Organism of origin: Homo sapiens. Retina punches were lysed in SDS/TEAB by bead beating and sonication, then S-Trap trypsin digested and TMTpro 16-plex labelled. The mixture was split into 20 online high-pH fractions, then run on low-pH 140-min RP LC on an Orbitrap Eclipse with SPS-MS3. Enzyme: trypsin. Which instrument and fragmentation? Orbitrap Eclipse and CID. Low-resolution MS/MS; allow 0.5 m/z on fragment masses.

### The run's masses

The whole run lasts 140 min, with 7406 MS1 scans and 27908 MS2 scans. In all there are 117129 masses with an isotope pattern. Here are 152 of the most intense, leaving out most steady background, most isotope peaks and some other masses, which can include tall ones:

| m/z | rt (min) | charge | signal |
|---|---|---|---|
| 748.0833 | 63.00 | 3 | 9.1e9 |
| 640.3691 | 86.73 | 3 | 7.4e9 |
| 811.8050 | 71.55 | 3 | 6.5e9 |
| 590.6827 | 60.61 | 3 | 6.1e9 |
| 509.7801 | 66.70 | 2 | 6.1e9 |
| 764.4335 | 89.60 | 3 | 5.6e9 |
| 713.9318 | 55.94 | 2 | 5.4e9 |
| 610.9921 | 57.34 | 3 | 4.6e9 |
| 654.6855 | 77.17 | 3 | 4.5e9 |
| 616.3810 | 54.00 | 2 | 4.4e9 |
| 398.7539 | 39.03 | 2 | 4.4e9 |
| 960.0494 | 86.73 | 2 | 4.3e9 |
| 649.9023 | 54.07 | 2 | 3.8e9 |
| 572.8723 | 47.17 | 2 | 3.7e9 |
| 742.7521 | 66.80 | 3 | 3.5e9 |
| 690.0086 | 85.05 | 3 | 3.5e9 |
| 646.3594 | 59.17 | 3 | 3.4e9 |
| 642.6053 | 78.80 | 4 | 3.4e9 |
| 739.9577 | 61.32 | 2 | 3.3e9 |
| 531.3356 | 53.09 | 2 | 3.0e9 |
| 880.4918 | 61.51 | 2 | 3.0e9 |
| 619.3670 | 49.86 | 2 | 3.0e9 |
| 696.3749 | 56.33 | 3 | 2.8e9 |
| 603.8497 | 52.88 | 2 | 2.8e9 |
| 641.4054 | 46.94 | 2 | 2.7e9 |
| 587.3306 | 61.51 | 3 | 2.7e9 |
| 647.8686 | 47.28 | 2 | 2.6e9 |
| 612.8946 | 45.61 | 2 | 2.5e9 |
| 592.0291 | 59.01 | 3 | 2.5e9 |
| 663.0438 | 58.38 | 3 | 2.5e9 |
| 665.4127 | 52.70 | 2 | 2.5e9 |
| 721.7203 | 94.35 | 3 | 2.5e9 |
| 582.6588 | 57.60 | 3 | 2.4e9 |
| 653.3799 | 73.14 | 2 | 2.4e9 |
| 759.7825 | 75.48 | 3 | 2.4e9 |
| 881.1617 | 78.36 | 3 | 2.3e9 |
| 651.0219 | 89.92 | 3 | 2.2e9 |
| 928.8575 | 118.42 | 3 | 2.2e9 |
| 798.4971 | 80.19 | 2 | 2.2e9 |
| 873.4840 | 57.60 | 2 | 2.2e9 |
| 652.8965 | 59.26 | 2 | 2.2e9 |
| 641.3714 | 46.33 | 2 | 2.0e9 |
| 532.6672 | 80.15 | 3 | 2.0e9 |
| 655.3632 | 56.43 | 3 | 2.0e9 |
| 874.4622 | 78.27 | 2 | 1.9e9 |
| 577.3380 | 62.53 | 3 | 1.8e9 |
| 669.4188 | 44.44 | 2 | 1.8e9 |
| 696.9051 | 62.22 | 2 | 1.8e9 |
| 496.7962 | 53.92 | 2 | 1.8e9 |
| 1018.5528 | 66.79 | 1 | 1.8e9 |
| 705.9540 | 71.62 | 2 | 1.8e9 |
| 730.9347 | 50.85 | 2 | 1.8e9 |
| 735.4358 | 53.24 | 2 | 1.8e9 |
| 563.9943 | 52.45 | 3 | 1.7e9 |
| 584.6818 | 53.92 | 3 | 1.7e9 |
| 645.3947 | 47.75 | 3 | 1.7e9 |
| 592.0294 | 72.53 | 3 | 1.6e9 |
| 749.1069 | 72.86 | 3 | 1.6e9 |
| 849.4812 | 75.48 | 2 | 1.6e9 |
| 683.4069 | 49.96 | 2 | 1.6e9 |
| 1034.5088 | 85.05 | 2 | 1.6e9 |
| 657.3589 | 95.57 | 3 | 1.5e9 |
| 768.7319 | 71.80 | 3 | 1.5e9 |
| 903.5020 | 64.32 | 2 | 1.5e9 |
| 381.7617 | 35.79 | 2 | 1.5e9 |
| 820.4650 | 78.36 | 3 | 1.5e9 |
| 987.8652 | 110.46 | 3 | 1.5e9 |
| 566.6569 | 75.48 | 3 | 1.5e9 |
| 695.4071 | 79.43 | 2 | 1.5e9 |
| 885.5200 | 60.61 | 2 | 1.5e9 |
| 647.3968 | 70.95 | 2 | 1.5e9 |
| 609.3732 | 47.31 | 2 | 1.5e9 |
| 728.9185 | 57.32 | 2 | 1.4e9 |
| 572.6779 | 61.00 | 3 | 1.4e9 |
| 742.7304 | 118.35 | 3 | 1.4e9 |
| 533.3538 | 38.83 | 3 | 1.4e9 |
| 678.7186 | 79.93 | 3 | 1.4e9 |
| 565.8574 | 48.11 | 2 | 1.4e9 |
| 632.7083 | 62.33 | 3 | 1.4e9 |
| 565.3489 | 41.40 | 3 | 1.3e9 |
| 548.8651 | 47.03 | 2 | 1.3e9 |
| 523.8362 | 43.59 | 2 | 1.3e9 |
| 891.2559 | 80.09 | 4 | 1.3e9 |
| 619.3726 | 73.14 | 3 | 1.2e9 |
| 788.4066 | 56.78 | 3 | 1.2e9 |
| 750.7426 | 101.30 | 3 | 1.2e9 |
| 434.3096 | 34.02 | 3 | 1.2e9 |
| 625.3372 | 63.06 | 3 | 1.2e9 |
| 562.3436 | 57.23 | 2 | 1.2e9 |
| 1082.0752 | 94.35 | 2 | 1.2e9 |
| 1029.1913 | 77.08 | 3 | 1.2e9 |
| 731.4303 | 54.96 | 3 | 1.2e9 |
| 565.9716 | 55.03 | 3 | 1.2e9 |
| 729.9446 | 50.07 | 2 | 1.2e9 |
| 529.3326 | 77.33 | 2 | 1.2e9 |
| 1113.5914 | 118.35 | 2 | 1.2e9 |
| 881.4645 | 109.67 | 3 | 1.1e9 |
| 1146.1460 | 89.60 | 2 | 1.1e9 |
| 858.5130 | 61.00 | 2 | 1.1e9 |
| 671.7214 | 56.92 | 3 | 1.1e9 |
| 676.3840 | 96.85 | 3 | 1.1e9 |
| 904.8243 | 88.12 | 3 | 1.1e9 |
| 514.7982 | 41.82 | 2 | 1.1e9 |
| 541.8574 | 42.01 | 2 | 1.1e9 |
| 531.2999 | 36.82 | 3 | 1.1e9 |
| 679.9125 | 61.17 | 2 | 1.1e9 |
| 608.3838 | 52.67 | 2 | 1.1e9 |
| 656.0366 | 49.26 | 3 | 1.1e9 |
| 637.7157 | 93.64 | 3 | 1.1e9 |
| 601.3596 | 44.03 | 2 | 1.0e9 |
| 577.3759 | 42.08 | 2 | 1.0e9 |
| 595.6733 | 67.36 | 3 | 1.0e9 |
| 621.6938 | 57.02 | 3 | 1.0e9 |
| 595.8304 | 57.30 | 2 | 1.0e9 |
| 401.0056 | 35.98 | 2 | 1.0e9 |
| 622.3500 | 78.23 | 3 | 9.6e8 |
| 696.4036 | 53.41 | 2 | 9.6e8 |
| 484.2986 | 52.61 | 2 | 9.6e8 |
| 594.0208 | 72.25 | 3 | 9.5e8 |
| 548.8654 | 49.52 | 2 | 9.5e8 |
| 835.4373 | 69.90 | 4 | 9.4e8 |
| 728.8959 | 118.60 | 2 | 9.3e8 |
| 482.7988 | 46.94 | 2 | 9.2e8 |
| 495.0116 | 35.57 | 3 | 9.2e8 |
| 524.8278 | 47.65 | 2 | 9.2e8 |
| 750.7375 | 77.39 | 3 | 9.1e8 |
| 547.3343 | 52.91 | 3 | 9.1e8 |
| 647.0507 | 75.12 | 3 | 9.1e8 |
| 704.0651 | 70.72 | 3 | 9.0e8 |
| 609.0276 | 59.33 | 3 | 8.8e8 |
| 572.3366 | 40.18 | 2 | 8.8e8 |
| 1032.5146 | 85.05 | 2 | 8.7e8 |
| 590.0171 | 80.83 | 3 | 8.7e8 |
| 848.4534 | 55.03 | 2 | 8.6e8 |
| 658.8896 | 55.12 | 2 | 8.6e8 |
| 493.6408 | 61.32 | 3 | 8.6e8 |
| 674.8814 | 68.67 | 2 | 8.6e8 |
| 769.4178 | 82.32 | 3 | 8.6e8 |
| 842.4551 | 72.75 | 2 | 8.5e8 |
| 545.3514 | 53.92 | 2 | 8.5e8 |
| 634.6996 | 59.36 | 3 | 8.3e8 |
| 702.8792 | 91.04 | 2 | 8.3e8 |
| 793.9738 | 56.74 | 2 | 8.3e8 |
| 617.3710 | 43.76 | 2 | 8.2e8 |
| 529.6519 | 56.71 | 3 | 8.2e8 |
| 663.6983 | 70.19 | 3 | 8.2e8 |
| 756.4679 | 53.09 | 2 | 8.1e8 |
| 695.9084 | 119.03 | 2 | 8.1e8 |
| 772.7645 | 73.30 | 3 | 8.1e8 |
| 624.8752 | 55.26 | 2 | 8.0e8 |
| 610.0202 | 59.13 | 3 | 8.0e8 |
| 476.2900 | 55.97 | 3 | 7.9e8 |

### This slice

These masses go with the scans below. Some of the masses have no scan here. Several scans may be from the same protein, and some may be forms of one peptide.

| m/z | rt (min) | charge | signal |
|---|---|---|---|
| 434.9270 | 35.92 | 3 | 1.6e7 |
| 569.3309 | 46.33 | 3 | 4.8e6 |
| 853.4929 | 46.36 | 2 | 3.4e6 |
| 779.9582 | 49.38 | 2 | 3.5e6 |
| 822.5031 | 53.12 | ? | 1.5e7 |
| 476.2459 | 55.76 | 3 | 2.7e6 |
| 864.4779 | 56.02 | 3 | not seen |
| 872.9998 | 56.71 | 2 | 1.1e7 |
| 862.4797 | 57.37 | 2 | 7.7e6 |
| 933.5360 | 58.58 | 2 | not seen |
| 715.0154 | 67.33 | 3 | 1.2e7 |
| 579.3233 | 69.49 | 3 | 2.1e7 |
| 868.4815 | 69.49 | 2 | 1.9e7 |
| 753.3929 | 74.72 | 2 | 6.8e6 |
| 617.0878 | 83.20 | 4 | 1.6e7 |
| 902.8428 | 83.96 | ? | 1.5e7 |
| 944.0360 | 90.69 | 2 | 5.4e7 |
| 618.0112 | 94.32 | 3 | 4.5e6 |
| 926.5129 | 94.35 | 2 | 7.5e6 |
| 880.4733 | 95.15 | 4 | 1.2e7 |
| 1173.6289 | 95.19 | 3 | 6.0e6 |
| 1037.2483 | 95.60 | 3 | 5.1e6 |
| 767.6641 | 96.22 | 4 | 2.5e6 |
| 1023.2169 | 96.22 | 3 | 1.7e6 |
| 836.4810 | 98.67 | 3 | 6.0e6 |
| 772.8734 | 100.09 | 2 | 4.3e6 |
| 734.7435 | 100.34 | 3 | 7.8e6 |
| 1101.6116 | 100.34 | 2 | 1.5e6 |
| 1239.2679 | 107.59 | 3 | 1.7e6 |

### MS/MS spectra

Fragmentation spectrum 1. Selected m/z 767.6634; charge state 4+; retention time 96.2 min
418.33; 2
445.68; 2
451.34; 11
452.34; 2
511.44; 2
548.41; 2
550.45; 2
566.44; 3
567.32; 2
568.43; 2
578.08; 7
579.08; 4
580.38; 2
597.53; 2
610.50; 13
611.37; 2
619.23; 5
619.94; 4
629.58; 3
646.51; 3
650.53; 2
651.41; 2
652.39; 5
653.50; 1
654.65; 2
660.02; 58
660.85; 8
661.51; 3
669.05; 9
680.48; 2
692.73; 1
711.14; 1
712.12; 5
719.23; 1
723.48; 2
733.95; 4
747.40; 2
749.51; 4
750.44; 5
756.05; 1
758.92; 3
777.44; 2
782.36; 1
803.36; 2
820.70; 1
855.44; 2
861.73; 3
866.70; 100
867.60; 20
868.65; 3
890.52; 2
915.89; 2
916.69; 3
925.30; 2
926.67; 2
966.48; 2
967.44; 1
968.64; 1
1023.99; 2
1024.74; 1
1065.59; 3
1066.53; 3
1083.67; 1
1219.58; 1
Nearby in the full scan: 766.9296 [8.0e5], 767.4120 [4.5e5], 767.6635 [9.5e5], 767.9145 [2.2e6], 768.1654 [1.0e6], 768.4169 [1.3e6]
Shortlist:
1. [TMTpro]-IPFDLMDTVPAEQLYEAHLEK[TMTpro] (confident, 99%)
Source protein: Rho GTPase-activating protein 35 (ARHGAP35, Q9NRY4)
Peak assignments:
mz,ion
418.33,b1
451.34,y1
452.34,y1 M+1
580.38,y2
597.53,y7(2+)
610.50,b8-H2O(2+)
660.02,b9-H2O(2+)
669.05,b9(2+)
866.70,y12(2+)
890.52,b5
966.48,y14(2+)

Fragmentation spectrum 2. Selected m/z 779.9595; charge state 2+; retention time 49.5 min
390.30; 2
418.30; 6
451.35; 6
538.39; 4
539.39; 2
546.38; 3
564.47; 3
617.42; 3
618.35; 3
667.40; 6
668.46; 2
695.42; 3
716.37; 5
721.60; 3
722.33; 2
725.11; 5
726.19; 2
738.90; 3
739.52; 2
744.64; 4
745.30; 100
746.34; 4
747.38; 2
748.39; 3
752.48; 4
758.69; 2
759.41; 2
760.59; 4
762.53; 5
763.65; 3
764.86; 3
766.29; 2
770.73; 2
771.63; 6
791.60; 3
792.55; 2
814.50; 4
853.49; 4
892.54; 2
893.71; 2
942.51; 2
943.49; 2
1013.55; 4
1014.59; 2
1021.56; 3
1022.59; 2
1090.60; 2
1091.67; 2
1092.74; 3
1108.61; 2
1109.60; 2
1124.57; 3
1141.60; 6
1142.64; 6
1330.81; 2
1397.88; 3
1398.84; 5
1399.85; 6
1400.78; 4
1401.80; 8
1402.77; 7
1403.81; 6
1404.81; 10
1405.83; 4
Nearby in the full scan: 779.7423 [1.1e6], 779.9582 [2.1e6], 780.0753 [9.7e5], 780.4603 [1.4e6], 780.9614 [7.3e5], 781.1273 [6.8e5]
Shortlist:
1. [TMTpro]-IQAQFESK[TMTpro] (confident, 99%)
Source protein: Guanine nucleotide-binding protein G(o) subunit alpha (GNAO1, P09471)
Peak assignments:
mz,ion
390.30,a1
418.30,b1
451.35,y1
538.39,y2
539.39,y2 M+1
546.38,b2
617.42,b3
667.40,y3
668.46,y3 M+1
745.30,b4
746.34,b4 M+1
814.50,y4
892.54,b5
942.51,y5
1013.55,y6
1014.59,y6 M+1
1021.56,b6
1022.59,b6 M+1
1090.60,b7-H2O
1108.61,b7
1124.57,y7-NH3
1141.60,y7

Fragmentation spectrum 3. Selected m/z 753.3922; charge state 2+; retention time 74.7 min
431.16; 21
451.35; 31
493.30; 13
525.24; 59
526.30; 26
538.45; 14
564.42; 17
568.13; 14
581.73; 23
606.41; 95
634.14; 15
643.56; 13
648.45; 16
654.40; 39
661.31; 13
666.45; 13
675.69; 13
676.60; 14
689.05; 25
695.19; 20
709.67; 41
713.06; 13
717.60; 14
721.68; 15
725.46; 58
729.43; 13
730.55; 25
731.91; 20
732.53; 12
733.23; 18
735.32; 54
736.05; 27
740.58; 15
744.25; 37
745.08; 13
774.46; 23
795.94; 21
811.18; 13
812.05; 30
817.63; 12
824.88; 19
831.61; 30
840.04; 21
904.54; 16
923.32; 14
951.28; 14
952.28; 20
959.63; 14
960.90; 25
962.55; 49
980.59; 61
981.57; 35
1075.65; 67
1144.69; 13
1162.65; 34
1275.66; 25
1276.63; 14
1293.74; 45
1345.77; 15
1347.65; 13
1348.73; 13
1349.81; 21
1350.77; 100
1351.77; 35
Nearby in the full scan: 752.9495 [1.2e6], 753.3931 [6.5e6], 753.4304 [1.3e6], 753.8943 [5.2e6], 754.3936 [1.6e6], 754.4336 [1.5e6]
Shortlist:
1. [TMTpro]-ELGGLGMLSMGH (confident, 99%)
Source protein: Pre-mRNA-processing-splicing factor 8 (PRPF8, Q6P2Q9)
Peak assignments:
mz,ion
431.16,y4
661.31,b4
744.25,precursor-H2O(2+)
774.46,b5
831.61,b6
959.63,y10
962.55,b7
1075.65,b8
1144.69,b9-H2O
1162.65,b9
1275.66,b10-H2O
1276.63,b10-H2O M+1
1293.74,b10
1350.77,b11
1351.77,b11 M+1

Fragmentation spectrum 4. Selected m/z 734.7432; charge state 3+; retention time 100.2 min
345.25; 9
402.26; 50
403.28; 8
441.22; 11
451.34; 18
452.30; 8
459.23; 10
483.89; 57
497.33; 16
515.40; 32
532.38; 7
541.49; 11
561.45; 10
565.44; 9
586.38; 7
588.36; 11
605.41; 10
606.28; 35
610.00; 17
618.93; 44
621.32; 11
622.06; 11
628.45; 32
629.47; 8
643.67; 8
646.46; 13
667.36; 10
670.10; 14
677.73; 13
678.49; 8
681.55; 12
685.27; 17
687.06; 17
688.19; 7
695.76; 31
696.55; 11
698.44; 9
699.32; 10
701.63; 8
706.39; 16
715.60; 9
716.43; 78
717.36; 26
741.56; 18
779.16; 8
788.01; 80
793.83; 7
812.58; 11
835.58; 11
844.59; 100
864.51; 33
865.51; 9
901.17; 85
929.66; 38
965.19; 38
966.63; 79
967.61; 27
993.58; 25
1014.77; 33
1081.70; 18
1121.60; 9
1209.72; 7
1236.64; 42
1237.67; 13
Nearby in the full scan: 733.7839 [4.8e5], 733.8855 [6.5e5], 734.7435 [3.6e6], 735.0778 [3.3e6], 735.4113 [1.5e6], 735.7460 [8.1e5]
Shortlist:
1. [TMTpro]-LLDSMEQDPGALLLGAVR (confident, 99%)
Source protein: Vacuolar fusion protein MON1 homolog B (MON1B, Q7L1V2)
Peak assignments:
mz,ion
345.25,y3
402.26,y4
403.28,y4 M+1
483.89,y10(2+)
497.33,y5-H2O or b6(2+)
515.40,y5
532.38,y11-H2O(2+)
541.49,y11(2+)
605.41,y12(2+)
628.45,y6
629.47,y6 M+1
646.46,b3
667.36,b9(2+)
670.10,y13(2+)
687.06,b10-H2O(2+)
695.76,b10(2+)
741.56,y7
779.16,y15(2+) or b12-H2O(2+)
788.01,b12(2+)
812.58,y8
835.58,b13-H2O(2+)
844.59,b13(2+)
864.51,b5
865.51,b5 M+1
901.17,b14(2+)
929.66,b15(2+)
965.19,b16(2+)
966.63,y10
967.61,y10 M+1
993.58,b6
1014.77,b17(2+)
1081.70,y11
1121.60,b7
1209.72,y12
1236.64,b8
1237.67,b8 M+1

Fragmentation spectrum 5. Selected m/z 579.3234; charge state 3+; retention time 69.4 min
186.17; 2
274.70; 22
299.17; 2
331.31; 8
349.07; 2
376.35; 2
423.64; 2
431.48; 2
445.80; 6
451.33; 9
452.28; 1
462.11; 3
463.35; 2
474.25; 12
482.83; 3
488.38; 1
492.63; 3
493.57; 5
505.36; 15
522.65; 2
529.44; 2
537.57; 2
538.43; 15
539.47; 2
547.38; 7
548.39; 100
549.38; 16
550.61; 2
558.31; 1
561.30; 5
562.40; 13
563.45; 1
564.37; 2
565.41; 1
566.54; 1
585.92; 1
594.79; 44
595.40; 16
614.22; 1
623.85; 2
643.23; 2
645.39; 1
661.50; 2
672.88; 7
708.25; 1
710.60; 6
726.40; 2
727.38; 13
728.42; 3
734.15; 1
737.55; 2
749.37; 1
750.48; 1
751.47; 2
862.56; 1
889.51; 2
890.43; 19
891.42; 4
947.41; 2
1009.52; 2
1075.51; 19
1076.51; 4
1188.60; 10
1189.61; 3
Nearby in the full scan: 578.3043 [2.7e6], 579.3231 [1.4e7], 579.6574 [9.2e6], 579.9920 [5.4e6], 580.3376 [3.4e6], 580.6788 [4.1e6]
Shortlist:
1. [TMTpro]-ASC[Trioxidation]LYGQLPK[TMTpro] (probable, 85%)
Source protein: Glutathione S-transferase P (GSTP1, P09211)
Peak assignments:
mz,ion
274.70,y2(2+)
331.31,y3(2+)
423.64,y5(2+)
445.80,b5(2+)
451.33,y1
452.28,y1 M+1
474.25,b6(2+)
505.36,y6(2+)
538.43,b7(2+)
548.39,y2
549.38,y2 M+1
594.79,b8(2+)
661.50,y3
727.38,b4
728.42,b4 M+1
890.43,b5
891.42,b5 M+1
947.41,b6
1009.52,y6
1075.51,b7
1076.51,b7 M+1
1188.60,b8
1189.61,b8 M+1

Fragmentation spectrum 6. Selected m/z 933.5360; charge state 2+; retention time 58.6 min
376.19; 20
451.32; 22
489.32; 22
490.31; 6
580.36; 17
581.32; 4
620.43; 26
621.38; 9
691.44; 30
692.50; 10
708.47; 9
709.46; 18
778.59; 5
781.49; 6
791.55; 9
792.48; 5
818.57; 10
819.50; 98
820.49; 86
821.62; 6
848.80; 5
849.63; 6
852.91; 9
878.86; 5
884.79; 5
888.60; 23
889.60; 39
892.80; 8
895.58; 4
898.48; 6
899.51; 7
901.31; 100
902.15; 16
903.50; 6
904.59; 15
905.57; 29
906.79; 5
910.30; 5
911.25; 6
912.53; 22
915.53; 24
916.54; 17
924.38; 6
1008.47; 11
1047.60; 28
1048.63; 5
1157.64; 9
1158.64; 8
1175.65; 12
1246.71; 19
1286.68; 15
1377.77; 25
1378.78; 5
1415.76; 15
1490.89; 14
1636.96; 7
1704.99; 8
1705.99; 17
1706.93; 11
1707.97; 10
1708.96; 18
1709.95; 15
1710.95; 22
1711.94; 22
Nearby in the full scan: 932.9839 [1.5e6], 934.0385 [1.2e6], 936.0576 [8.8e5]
Shortlist:
1. [TMTpro]-AIMAQLPQEEK[TMTpro] (confident, 99%)
Source protein: Catenin alpha-2 (CTNNA2, P26232)
Peak assignments:
mz,ion
376.19,b1
451.32,y1
489.32,b2
490.31,b2 M+1
580.36,y2
581.32,y2 M+1
620.43,b3
621.38,b3 M+1
691.44,b4
692.50,b4 M+1
709.46,y3
819.50,b5
904.59,a6
915.53,b6-NH3
1047.60,y6
1048.63,y6 M+1
1157.64,b8
1175.65,y7
1246.71,y8
1286.68,b9
1377.77,y9
1378.78,y9 M+1
1415.76,b10
1490.89,y10

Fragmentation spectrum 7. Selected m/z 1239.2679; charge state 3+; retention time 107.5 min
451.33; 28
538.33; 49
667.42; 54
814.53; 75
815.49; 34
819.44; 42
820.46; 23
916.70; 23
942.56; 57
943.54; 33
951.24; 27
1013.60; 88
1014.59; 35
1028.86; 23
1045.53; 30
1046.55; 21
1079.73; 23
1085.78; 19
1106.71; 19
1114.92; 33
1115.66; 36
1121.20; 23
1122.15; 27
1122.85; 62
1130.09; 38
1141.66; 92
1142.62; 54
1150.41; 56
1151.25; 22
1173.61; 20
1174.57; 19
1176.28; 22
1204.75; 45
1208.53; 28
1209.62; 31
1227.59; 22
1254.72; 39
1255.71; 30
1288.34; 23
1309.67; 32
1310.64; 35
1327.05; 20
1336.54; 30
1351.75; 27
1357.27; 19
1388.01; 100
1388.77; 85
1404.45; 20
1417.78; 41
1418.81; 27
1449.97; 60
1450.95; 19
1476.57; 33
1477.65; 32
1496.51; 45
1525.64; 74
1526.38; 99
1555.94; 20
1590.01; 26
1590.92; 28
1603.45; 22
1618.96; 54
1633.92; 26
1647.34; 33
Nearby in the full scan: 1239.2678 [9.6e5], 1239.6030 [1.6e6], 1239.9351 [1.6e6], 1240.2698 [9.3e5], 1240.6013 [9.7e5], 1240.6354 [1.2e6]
Compared with scan 2, the neutral mass is about 2156.88 Da heavier. Recurring here: scan 2's y1, y2, y3, y4, y5, y6 and y7.
Shortlist:
1. SPLTIC[Carbamidomethyl]FPEYTGPNTYEDAAAYIQAQFESK[TMTpro] (confident, 99%)
Source protein: Guanine nucleotide-binding protein G(o) subunit alpha (GNAO1, P09471)
Peak assignments:
mz,ion
451.33,y1
538.33,y2
667.42,y3
814.53,y4
815.49,y4 M+1
819.44,b7
820.46,b7 M+1
942.56,y5
943.54,y5 M+1
1013.60,y6
1014.59,y6 M+1
1045.53,b9
1046.55,b9 M+1
1114.92,b20(2+)
1141.66,y7
1142.62,y7 M+1
1150.41,b21(2+)
1208.53,b10
1254.72,y8
1255.71,y8 M+1
1288.34,b23(2+)
1309.67,b11
1336.54,y21(2+)
1388.01,b25(2+)
1417.78,y9
1418.81,y9 M+1
1525.64,b27(2+)
1590.01,b28(2+)

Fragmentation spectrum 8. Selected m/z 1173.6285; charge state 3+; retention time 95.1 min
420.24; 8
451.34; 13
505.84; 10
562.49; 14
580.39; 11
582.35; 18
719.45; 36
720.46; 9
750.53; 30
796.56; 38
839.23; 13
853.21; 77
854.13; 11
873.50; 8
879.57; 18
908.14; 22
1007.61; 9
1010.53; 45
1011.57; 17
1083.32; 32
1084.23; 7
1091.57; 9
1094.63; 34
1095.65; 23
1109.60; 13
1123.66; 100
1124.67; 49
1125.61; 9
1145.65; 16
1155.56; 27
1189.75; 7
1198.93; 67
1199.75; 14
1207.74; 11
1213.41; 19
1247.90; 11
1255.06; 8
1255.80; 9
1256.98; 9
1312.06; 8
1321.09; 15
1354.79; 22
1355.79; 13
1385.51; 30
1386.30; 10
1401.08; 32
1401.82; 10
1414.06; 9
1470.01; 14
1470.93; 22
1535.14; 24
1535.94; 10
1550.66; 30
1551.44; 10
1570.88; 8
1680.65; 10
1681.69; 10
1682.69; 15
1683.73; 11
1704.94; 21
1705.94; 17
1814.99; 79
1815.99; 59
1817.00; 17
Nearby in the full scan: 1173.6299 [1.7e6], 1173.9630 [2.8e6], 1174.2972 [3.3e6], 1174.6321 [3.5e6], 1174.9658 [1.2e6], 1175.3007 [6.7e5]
Shortlist:
1. [TMTpro]-DGIEPGHIPGTVNIPFTDFLSQEGLEK[TMTpro] (confident, 99%)
Source protein: 3-mercaptopyruvate sulfurtransferase (MPST, P25325)
Peak assignments:
mz,ion
420.24,b1
451.34,y1
505.84,b7(2+)
580.39,y2
719.45,b4
720.46,b4 M+1
750.53,y4
796.56,b13(2+)
853.21,b14(2+)
873.50,b6
879.57,y5
908.14,y13(2+)
1007.61,y6
1010.53,b7
1011.57,b7 M+1
1083.32,b18(2+)
1094.63,y7
1123.66,b8
1124.67,b8 M+1
1198.93,y19(2+)
1207.74,y8
1213.41,b20(2+)
1247.90,b21-H2O(2+)
1255.06,y20(2+)
1321.09,b22(2+)
1354.79,y9
1355.79,y9 M+1
1385.51,b23(2+)
1401.08,y23(2+)
1414.06,b24(2+)
1535.14,b26(2+)
1550.66,y26(2+)
1570.88,y11
1704.94,b14
1705.94,b14 M+1
1814.99,y13
1815.99,y13 M+1

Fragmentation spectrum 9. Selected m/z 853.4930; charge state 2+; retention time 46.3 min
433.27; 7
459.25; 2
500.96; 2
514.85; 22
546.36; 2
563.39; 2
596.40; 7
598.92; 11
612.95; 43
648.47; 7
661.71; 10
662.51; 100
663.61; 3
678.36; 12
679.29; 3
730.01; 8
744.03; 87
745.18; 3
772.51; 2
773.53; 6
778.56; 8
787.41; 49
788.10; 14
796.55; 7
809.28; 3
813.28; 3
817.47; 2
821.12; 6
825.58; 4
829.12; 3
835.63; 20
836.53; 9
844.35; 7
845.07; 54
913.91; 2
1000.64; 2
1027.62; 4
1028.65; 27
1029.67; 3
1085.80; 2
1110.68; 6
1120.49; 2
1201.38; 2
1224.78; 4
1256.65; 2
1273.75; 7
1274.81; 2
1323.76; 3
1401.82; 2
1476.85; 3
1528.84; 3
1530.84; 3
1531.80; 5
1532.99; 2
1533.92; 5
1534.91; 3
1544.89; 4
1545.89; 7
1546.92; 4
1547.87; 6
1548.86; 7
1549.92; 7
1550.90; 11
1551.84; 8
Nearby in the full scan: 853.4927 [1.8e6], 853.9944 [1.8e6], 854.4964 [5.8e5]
Shortlist:
1. [TMTpro]-QYK[TMTpro]PVVYSN (confident, 99%)
Source protein: Guanine nucleotide-binding protein G(o) subunit alpha (GNAO1, P09471)
Peak assignments:
mz,ion
433.27,b1
596.40,b2
612.95,b5(2+)
662.51,b6(2+)
678.36,y6
679.29,y6 M+1
744.03,b7(2+)
787.41,b8(2+)
1000.64,a3
1028.65,b3
1029.67,b3 M+1
1110.68,y7
1224.78,b5
1256.65,y8-NH3
1273.75,y8
1274.81,y8 M+1
1323.76,b6

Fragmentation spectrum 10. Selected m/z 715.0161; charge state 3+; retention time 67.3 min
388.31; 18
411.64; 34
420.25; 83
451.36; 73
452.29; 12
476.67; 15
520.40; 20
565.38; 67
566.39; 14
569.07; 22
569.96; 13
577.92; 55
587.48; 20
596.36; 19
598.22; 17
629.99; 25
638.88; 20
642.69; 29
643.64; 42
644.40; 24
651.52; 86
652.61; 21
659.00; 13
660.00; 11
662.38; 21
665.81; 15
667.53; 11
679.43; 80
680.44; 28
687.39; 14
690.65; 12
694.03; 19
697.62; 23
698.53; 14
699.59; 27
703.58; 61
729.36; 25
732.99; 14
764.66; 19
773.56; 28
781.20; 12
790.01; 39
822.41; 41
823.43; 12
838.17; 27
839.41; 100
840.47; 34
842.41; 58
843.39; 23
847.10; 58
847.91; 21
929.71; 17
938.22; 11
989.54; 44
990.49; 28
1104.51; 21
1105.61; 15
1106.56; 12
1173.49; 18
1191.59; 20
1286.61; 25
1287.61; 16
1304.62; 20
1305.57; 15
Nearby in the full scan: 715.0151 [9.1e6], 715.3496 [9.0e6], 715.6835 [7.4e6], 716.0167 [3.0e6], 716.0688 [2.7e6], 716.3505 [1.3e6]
Shortlist:
1. MHESLMLFDSIC[Carbamidomethyl]NNK[TMTpro] (confident, 99%)
Source protein: Guanine nucleotide-binding protein G(o) subunit alpha (GNAO1, P09471)
Peak assignments:
mz,ion
420.25,y4(2+)
451.36,y1
452.29,y1 M+1
520.40,y6(2+)
565.38,y2
566.39,y2 M+1
577.92,y7(2+)
587.48,b10-H2O(2+)
596.36,b10(2+)
598.22,b5
651.52,y8(2+)
662.38,y3-NH3
679.43,y3
680.44,y3 M+1
729.36,b6
732.99,b12(2+)
773.56,y10(2+)
790.01,b13(2+)
822.41,y4-NH3
823.43,y4-NH3 M+1
839.41,y4
840.47,y4 M+1
842.41,b7
843.39,b7 M+1
847.10,b14(2+)
938.22,y13(2+)
989.54,b8
990.49,b8 M+1
1104.51,b9
1105.61,b9 M+1
1173.49,b10-H2O
1191.59,b10
1286.61,b11-H2O
1287.61,b11-H2O M+1
1304.62,b11
1305.57,b11 M+1

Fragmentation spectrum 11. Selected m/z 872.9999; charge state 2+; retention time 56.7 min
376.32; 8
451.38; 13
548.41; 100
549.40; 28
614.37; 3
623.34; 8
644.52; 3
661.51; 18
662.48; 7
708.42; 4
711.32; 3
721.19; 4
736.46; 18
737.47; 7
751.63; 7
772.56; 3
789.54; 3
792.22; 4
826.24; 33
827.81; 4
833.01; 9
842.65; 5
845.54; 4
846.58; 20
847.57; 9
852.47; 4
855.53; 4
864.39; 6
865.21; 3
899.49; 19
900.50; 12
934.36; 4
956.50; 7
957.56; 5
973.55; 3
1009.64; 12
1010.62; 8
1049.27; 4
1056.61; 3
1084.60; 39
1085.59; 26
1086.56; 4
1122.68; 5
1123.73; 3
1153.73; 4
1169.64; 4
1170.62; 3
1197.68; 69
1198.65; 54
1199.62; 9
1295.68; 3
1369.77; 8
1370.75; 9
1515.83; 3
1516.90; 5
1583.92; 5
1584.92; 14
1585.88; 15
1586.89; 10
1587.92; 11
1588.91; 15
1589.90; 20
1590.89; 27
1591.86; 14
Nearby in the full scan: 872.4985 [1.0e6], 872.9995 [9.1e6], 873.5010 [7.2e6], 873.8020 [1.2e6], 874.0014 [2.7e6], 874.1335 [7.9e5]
Compared with scan 5, this peptide measures about 9.04 Da heavier. The peaks in common include scan 5's y1, y2, y3 and y6. Moved by the same mass: scan 5's b4 to 736.46, b5 to 899.49, b6 to 956.50, b7 to 1084.60, b8 to 1197.68.
Shortlist:
1. [TMTpro]-ASC[Carbamidomethyl]LYGQLPK[TMTpro] (confident, 99%)
Source protein: Glutathione S-transferase P (GSTP1, P09211)
Peak assignments:
mz,ion
376.32,b1
451.38,y1
548.41,y2
549.40,y2 M+1
623.34,b3
644.52,y3-NH3
661.51,y3
662.48,y3 M+1
708.42,a4
736.46,b4
737.47,b4 M+1
772.56,y4-NH3
789.54,y4
846.58,y5
847.57,y5 M+1
899.49,b5
900.50,b5 M+1
956.50,b6
957.56,b6 M+1
1009.64,y6
1010.62,y6 M+1
1056.61,a7
1084.60,b7
1085.59,b7 M+1
1122.68,y7
1123.73,y7 M+1
1169.64,a8
1197.68,b8
1198.65,b8 M+1
1369.77,y9

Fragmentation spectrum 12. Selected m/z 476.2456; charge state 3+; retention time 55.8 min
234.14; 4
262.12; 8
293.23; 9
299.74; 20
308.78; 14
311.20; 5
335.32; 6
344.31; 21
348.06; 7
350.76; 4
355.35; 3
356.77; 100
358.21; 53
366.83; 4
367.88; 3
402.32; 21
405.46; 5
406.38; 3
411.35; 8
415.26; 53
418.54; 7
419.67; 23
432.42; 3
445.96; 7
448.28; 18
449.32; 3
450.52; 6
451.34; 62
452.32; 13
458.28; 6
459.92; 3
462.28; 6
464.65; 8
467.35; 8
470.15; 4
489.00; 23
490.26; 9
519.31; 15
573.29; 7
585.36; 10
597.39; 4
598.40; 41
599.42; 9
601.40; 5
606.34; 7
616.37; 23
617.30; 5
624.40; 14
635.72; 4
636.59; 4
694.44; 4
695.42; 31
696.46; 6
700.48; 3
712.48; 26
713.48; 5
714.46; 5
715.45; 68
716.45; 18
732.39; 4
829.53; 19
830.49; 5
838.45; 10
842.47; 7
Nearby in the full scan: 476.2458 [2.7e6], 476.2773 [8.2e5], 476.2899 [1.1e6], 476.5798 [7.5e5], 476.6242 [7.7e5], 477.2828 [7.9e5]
Shortlist:
1. [TMTpro]-FGN[Deamidated]AFHLC[Carbamidomethyl]R (confident, 98%)
Source protein: Pre-mRNA-processing-splicing factor 8 (PRPF8, Q6P2Q9)
Peak assignments:
mz,ion
293.23,y4(2+)
335.32,y2
366.83,y5(2+)
402.32,y6(2+)
448.28,y3
449.32,y3 M+1
459.92,y7(2+)
490.26,b6(2+)
585.36,y4
606.34,b3-H2O
624.40,b3
695.42,b4
696.46,b4 M+1
732.39,y5
842.47,b5

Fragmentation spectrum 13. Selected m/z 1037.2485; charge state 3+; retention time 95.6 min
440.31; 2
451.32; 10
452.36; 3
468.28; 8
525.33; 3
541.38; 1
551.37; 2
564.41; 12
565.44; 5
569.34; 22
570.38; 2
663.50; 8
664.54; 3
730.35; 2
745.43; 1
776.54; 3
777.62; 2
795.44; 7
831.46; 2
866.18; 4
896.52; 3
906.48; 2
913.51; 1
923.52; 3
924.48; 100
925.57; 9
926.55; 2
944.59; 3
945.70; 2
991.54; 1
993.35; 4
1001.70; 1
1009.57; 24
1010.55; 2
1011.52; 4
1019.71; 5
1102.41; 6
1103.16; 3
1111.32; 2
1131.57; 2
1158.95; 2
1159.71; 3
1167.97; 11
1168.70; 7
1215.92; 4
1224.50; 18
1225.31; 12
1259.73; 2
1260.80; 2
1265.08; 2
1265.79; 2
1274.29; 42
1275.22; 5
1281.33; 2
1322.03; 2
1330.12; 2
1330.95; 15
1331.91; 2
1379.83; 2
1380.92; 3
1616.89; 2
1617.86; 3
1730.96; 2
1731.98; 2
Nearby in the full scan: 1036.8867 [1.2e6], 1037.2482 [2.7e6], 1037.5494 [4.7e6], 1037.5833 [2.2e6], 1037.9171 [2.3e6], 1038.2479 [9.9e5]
Shortlist:
1. [TMTpro]-SPLQTIGEEQTQNPYTELLVLK[TMTpro] (probable, 90%)
Source protein: WD repeat-containing protein 41 (WDR41, Q9HAD4)
Peak assignments:
mz,ion
451.32,y1
452.36,y1 M+1
564.41,y2
565.44,y2 M+1
663.50,y3
664.54,y3 M+1
776.54,y4
777.62,y4 M+1
866.18,b13(2+)
944.59,b6
945.70,b6 M+1
1167.97,b18(2+)
1224.50,b19(2+)
1259.73,b9
1260.80,b9 M+1
1265.79,y8-NH3
1379.83,y9
1380.92,y9 M+1
1616.89,b12
1730.96,b13
1731.98,b13 M+1

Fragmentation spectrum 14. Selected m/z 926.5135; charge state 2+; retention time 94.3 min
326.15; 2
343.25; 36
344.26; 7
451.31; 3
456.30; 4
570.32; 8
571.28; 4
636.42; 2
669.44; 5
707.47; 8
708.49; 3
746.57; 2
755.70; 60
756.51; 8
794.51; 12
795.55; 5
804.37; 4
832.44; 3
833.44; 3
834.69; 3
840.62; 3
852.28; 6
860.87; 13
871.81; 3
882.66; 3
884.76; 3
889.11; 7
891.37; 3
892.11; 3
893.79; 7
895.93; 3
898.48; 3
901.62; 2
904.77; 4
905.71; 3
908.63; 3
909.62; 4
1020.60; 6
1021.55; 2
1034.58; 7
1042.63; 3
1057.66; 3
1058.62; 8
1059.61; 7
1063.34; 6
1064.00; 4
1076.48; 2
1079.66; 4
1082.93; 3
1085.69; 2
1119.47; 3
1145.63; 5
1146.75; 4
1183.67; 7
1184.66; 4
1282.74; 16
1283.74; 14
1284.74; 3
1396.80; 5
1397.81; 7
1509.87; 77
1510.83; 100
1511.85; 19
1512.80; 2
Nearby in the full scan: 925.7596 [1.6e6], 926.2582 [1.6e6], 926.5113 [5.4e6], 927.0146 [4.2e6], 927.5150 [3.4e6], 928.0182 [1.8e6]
Shortlist:
1. [TMTpro]-AFLASPEYVNLPIN (confident, 99%)
Source protein: Glutathione S-transferase P (GSTP1, P09211)
Peak assignments:
mz,ion
326.15,y3-NH3
343.25,y3
456.30,y4
570.32,y5
571.28,y5 M+1
636.42,b3
669.44,y6
707.47,b4
708.49,b4 M+1
794.51,b5
795.55,b5 M+1
832.44,y7
1020.60,b7
1021.55,b7 M+1
1058.62,y9
1145.63,y10
1146.75,y10 M+1
1183.67,b8
1184.66,b8 M+1
1282.74,b9
1283.74,b9 M+1
1396.80,b10
1509.87,b11

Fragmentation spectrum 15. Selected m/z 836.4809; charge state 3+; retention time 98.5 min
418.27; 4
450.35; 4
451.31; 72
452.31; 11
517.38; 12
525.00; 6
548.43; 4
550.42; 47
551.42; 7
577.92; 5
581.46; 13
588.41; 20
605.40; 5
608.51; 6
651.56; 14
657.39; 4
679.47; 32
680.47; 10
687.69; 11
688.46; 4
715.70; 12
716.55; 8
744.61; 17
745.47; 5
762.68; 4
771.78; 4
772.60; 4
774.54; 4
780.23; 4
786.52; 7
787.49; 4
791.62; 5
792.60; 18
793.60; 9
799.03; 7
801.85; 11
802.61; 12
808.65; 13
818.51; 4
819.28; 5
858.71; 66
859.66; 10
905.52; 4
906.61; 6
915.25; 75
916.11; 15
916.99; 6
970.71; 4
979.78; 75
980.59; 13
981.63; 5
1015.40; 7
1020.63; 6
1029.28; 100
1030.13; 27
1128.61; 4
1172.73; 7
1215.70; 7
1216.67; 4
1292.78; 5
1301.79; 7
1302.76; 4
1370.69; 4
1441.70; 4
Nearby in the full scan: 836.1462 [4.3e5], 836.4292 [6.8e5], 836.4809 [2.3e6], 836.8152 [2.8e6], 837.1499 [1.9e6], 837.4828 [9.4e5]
Shortlist:
1. [TMTpro]-LVAPTEGSLEWDILEVK[TMTpro] (confident, 99%)
Source protein: WD repeat-containing protein 41 (WDR41, Q9HAD4)
Peak assignments:
mz,ion
418.27,b1
451.31,y1
452.31,y1 M+1
517.38,b2
550.42,y2
551.42,y2 M+1
577.92,b9-H2O(2+)
588.41,b3
651.56,b10(2+)
679.47,y3
680.47,y3 M+1
744.61,b11(2+)
774.54,y4-H2O
786.52,b5
787.49,b5 M+1
792.60,y4
793.60,y4 M+1
801.85,b12(2+)
858.71,b13(2+)
905.52,y5
915.25,b14(2+)
979.78,b15(2+)
1020.63,y6
1029.28,b16(2+)
1172.73,b9
1301.79,b10
1302.76,b10 M+1

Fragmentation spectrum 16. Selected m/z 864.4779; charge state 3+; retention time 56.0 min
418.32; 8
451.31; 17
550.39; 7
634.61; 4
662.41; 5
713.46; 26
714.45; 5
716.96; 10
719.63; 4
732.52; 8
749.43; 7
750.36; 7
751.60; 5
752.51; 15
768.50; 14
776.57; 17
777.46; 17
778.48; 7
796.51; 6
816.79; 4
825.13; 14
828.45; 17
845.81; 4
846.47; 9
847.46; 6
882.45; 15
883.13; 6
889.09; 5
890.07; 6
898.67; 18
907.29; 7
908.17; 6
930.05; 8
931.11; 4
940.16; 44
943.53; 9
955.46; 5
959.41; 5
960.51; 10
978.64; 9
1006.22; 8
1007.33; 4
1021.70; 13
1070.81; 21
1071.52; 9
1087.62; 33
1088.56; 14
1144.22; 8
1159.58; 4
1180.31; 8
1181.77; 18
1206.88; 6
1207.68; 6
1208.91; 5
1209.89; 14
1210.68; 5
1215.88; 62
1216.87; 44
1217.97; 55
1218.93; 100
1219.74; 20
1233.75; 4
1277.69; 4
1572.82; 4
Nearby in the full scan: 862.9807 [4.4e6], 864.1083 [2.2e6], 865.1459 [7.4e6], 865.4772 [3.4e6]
Shortlist:
1. [TMTpro]-IYTNYEAGK[TMTpro]DDYVK[TMTpro] (confident, 99%)
Source protein: Glutathione S-transferase P (GSTP1, P09211)
Peak assignments:
mz,ion
418.32,b1
451.31,y1
550.39,y2
713.46,y3
714.45,y3 M+1
716.96,y7(2+)
752.51,y8(2+)
768.50,a4
796.51,b4
825.13,b9(2+)
828.45,y4
882.45,b10(2+)
898.67,y10(2+)
940.16,b11(2+)
943.53,y5
955.46,y11(2+)
959.41,b5
1006.22,y12(2+)
1021.70,b12(2+)
1071.52,b6-NH3 or b13(2+)
1087.62,y13(2+)
1159.58,b7

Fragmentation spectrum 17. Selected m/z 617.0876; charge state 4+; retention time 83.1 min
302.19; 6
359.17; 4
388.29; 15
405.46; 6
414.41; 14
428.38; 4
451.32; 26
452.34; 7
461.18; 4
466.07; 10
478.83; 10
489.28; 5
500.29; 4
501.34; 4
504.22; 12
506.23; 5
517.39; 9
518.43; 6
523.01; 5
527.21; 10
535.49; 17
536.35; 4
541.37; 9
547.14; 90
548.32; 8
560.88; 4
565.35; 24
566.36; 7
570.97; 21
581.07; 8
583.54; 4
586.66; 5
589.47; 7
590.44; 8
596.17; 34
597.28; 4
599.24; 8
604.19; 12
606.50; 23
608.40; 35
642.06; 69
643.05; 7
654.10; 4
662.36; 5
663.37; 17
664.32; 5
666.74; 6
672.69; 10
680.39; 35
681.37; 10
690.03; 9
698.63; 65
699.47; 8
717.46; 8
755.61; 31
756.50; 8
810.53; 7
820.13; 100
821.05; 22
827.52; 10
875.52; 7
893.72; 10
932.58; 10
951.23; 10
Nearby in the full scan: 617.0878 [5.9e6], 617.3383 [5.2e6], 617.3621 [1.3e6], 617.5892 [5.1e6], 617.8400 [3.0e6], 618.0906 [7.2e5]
Shortlist:
1. [TMTpro]-GHTGIGELAAALNEFDNK[TMTpro] (confident, 99%)
Source protein: Catenin alpha-2 (CTNNA2, P26232)
Peak assignments:
mz,ion
414.41,b6(2+) or y4(2+)
451.32,y1
452.34,y1 M+1
478.83,b7(2+) or y5(2+)
535.49,b8(2+)
565.35,y2
566.36,y2 M+1
570.97,b9(2+)
606.50,b10(2+)
642.06,b11(2+)
662.36,y3-H2O
663.37,y9(2+) or y3-NH3
680.39,y3
681.37,y3 M+1
698.63,b12(2+)
755.61,y11(2+) or b13(2+)
820.13,y12(2+) or b14(2+)
827.52,b6 or y4
893.72,b15(2+)
951.23,b16(2+)

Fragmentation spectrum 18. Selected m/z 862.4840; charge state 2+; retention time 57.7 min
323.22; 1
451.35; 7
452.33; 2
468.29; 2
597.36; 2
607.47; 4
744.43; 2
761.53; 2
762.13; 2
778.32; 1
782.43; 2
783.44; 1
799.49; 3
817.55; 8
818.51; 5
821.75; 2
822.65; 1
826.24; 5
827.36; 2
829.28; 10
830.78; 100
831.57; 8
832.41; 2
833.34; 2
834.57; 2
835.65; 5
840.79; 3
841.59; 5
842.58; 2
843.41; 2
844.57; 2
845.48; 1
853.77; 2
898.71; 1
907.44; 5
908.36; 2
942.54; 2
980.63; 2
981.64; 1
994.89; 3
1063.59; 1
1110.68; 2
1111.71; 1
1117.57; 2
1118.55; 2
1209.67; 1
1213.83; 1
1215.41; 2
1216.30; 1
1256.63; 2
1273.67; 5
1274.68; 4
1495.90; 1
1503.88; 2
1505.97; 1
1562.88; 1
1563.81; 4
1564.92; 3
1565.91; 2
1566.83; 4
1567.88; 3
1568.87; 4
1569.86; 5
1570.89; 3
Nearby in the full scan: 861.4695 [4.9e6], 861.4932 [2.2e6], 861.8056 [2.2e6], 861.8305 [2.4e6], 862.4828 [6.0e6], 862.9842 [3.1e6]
Shortlist:
1. [TMTpro]-YEM[Oxidation]YPLGVK[TMTpro] (probable, 90%)
Source protein: D-beta-hydroxybutyrate dehydrogenase, mitochondrial (BDH1, Q02338)
Peak assignments:
mz,ion
451.35,y1
452.33,y1 M+1
468.29,b1
597.36,b2
607.47,y3
799.49,y5-H2O
817.55,y5
818.51,y5 M+1
907.44,b4
908.36,b4 M+1
980.63,y6
981.64,y6 M+1
1117.57,b6
1273.67,b8
1274.68,b8 M+1

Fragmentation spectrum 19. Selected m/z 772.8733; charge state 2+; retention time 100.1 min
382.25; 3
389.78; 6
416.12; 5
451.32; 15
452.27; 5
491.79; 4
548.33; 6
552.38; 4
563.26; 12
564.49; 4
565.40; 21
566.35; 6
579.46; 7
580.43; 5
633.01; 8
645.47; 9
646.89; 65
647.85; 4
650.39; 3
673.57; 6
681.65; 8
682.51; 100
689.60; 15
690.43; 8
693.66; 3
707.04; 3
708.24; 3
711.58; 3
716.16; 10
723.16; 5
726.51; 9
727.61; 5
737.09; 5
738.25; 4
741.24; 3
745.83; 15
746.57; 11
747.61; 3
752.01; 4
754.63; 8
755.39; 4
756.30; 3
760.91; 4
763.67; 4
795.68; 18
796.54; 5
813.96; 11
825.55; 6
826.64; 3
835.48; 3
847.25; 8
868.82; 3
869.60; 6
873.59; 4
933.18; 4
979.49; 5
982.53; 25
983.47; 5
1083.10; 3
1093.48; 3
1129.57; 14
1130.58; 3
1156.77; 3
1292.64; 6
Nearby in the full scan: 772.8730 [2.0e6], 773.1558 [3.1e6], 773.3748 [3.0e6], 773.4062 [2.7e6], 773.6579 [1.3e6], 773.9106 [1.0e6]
Shortlist:
1. [TMTpro]-FNPDGFFYAY (probable, 90%)
Source protein: Vacuolar fusion protein MON1 homolog B (MON1B, Q7L1V2)
Peak assignments:
mz,ion
416.12,y3
452.27,b1
548.33,b2-H2O
563.26,y4
566.35,b2
645.47,b3-H2O
835.48,b5
979.49,y8
982.53,b6
983.47,b6 M+1
1093.48,y9
1129.57,b7
1130.58,b7 M+1
1292.64,b8

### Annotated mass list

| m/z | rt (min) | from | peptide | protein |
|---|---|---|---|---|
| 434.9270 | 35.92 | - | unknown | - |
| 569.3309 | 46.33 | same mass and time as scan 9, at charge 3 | [TMTpro]-QYK[TMTpro]PVVYSN | GNAO1 |
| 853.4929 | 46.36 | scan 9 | [TMTpro]-QYK[TMTpro]PVVYSN | GNAO1 |
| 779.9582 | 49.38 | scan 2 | [TMTpro]-IQAQFESK[TMTpro] | GNAO1 |
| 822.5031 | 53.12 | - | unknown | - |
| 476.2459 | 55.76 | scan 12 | [TMTpro]-FGN[Deamidated]AFHLC[Carbamidomethyl]R | PRPF8 |
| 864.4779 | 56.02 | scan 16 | [TMTpro]-IYTNYEAGK[TMTpro]DDYVK[TMTpro] | GSTP1 |
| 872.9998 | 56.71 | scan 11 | [TMTpro]-ASC[Carbamidomethyl]LYGQLPK[TMTpro] | GSTP1 |
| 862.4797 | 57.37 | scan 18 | [TMTpro]-YEM[Oxidation]YPLGVK[TMTpro] | BDH1 |
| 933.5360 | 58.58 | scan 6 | [TMTpro]-AIMAQLPQEEK[TMTpro] | CTNNA2 |
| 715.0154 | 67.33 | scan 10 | MHESLMLFDSIC[Carbamidomethyl]NNK[TMTpro] | GNAO1 |
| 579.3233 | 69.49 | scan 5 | [TMTpro]-ASC[Trioxidation]LYGQLPK[TMTpro] | GSTP1 |
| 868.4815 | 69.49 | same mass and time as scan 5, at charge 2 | [TMTpro]-ASC[Trioxidation]LYGQLPK[TMTpro] | GSTP1 |
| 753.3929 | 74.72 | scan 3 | [TMTpro]-ELGGLGMLSMGH | PRPF8 |
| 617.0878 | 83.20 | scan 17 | [TMTpro]-GHTGIGELAAALNEFDNK[TMTpro] | CTNNA2 |
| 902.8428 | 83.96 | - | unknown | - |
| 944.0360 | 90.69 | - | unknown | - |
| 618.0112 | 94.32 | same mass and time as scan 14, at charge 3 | [TMTpro]-AFLASPEYVNLPIN | GSTP1 |
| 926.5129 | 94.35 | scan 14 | [TMTpro]-AFLASPEYVNLPIN | GSTP1 |
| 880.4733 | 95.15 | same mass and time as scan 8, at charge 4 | [TMTpro]-DGIEPGHIPGTVNIPFTDFLSQEGLEK[TMTpro] | MPST |
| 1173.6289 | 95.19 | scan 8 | [TMTpro]-DGIEPGHIPGTVNIPFTDFLSQEGLEK[TMTpro] | MPST |
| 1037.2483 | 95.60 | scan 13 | [TMTpro]-SPLQTIGEEQTQNPYTELLVLK[TMTpro] | WDR41 |
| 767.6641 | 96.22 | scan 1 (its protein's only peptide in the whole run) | [TMTpro]-IPFDLMDTVPAEQLYEAHLEK[TMTpro] | ARHGAP35 (rests on one peptide) |
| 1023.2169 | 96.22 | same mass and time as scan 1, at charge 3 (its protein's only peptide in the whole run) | [TMTpro]-IPFDLMDTVPAEQLYEAHLEK[TMTpro] | ARHGAP35 (rests on one peptide) |
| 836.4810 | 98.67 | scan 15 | [TMTpro]-LVAPTEGSLEWDILEVK[TMTpro] | WDR41 |
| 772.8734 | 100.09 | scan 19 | [TMTpro]-FNPDGFFYAY | MON1B |
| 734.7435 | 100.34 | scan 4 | [TMTpro]-LLDSMEQDPGALLLGAVR | MON1B |
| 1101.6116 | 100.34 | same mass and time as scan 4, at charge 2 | [TMTpro]-LLDSMEQDPGALLLGAVR | MON1B |
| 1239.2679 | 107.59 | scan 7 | SPLTIC[Carbamidomethyl]FPEYTGPNTYEDAAAYIQAQFESK[TMTpro] | GNAO1 |

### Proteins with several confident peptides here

- Scans 2, 7, 9 and 10: 4 peptides of Guanine nucleotide-binding protein G(o) subunit alpha (GNAO1, P09471). These scans cover residues 68-76, 244-258 and 282-311 of its 354 residues.
- Scans 3 and 12: 2 peptides of Pre-mRNA-processing-splicing factor 8 (PRPF8, Q6P2Q9). These scans cover residues 540-548 and 1321-1332 of its 2335 residues.
- Scans 4 and 19: 2 peptides of Vacuolar fusion protein MON1 homolog B (MON1B, Q7L1V2). These scans cover residues 232-249 and 330-339 of its 547 residues.
- Scans 5, 11, 14 and 16: 3 peptides of Glutathione S-transferase P (GSTP1, P09211). These scans cover residues 46-55, 108-121 and 192-205 of its 210 residues.
- Scans 6 and 17: 2 peptides of Catenin alpha-2 (CTNNA2, P26232). These scans cover residues 269-286 and 670-680 of its 953 residues.
- Scans 13 and 15: 2 peptides of WD repeat-containing protein 41 (WDR41, Q9HAD4). These scans cover residues 19-40 and 200-216 of its 459 residues.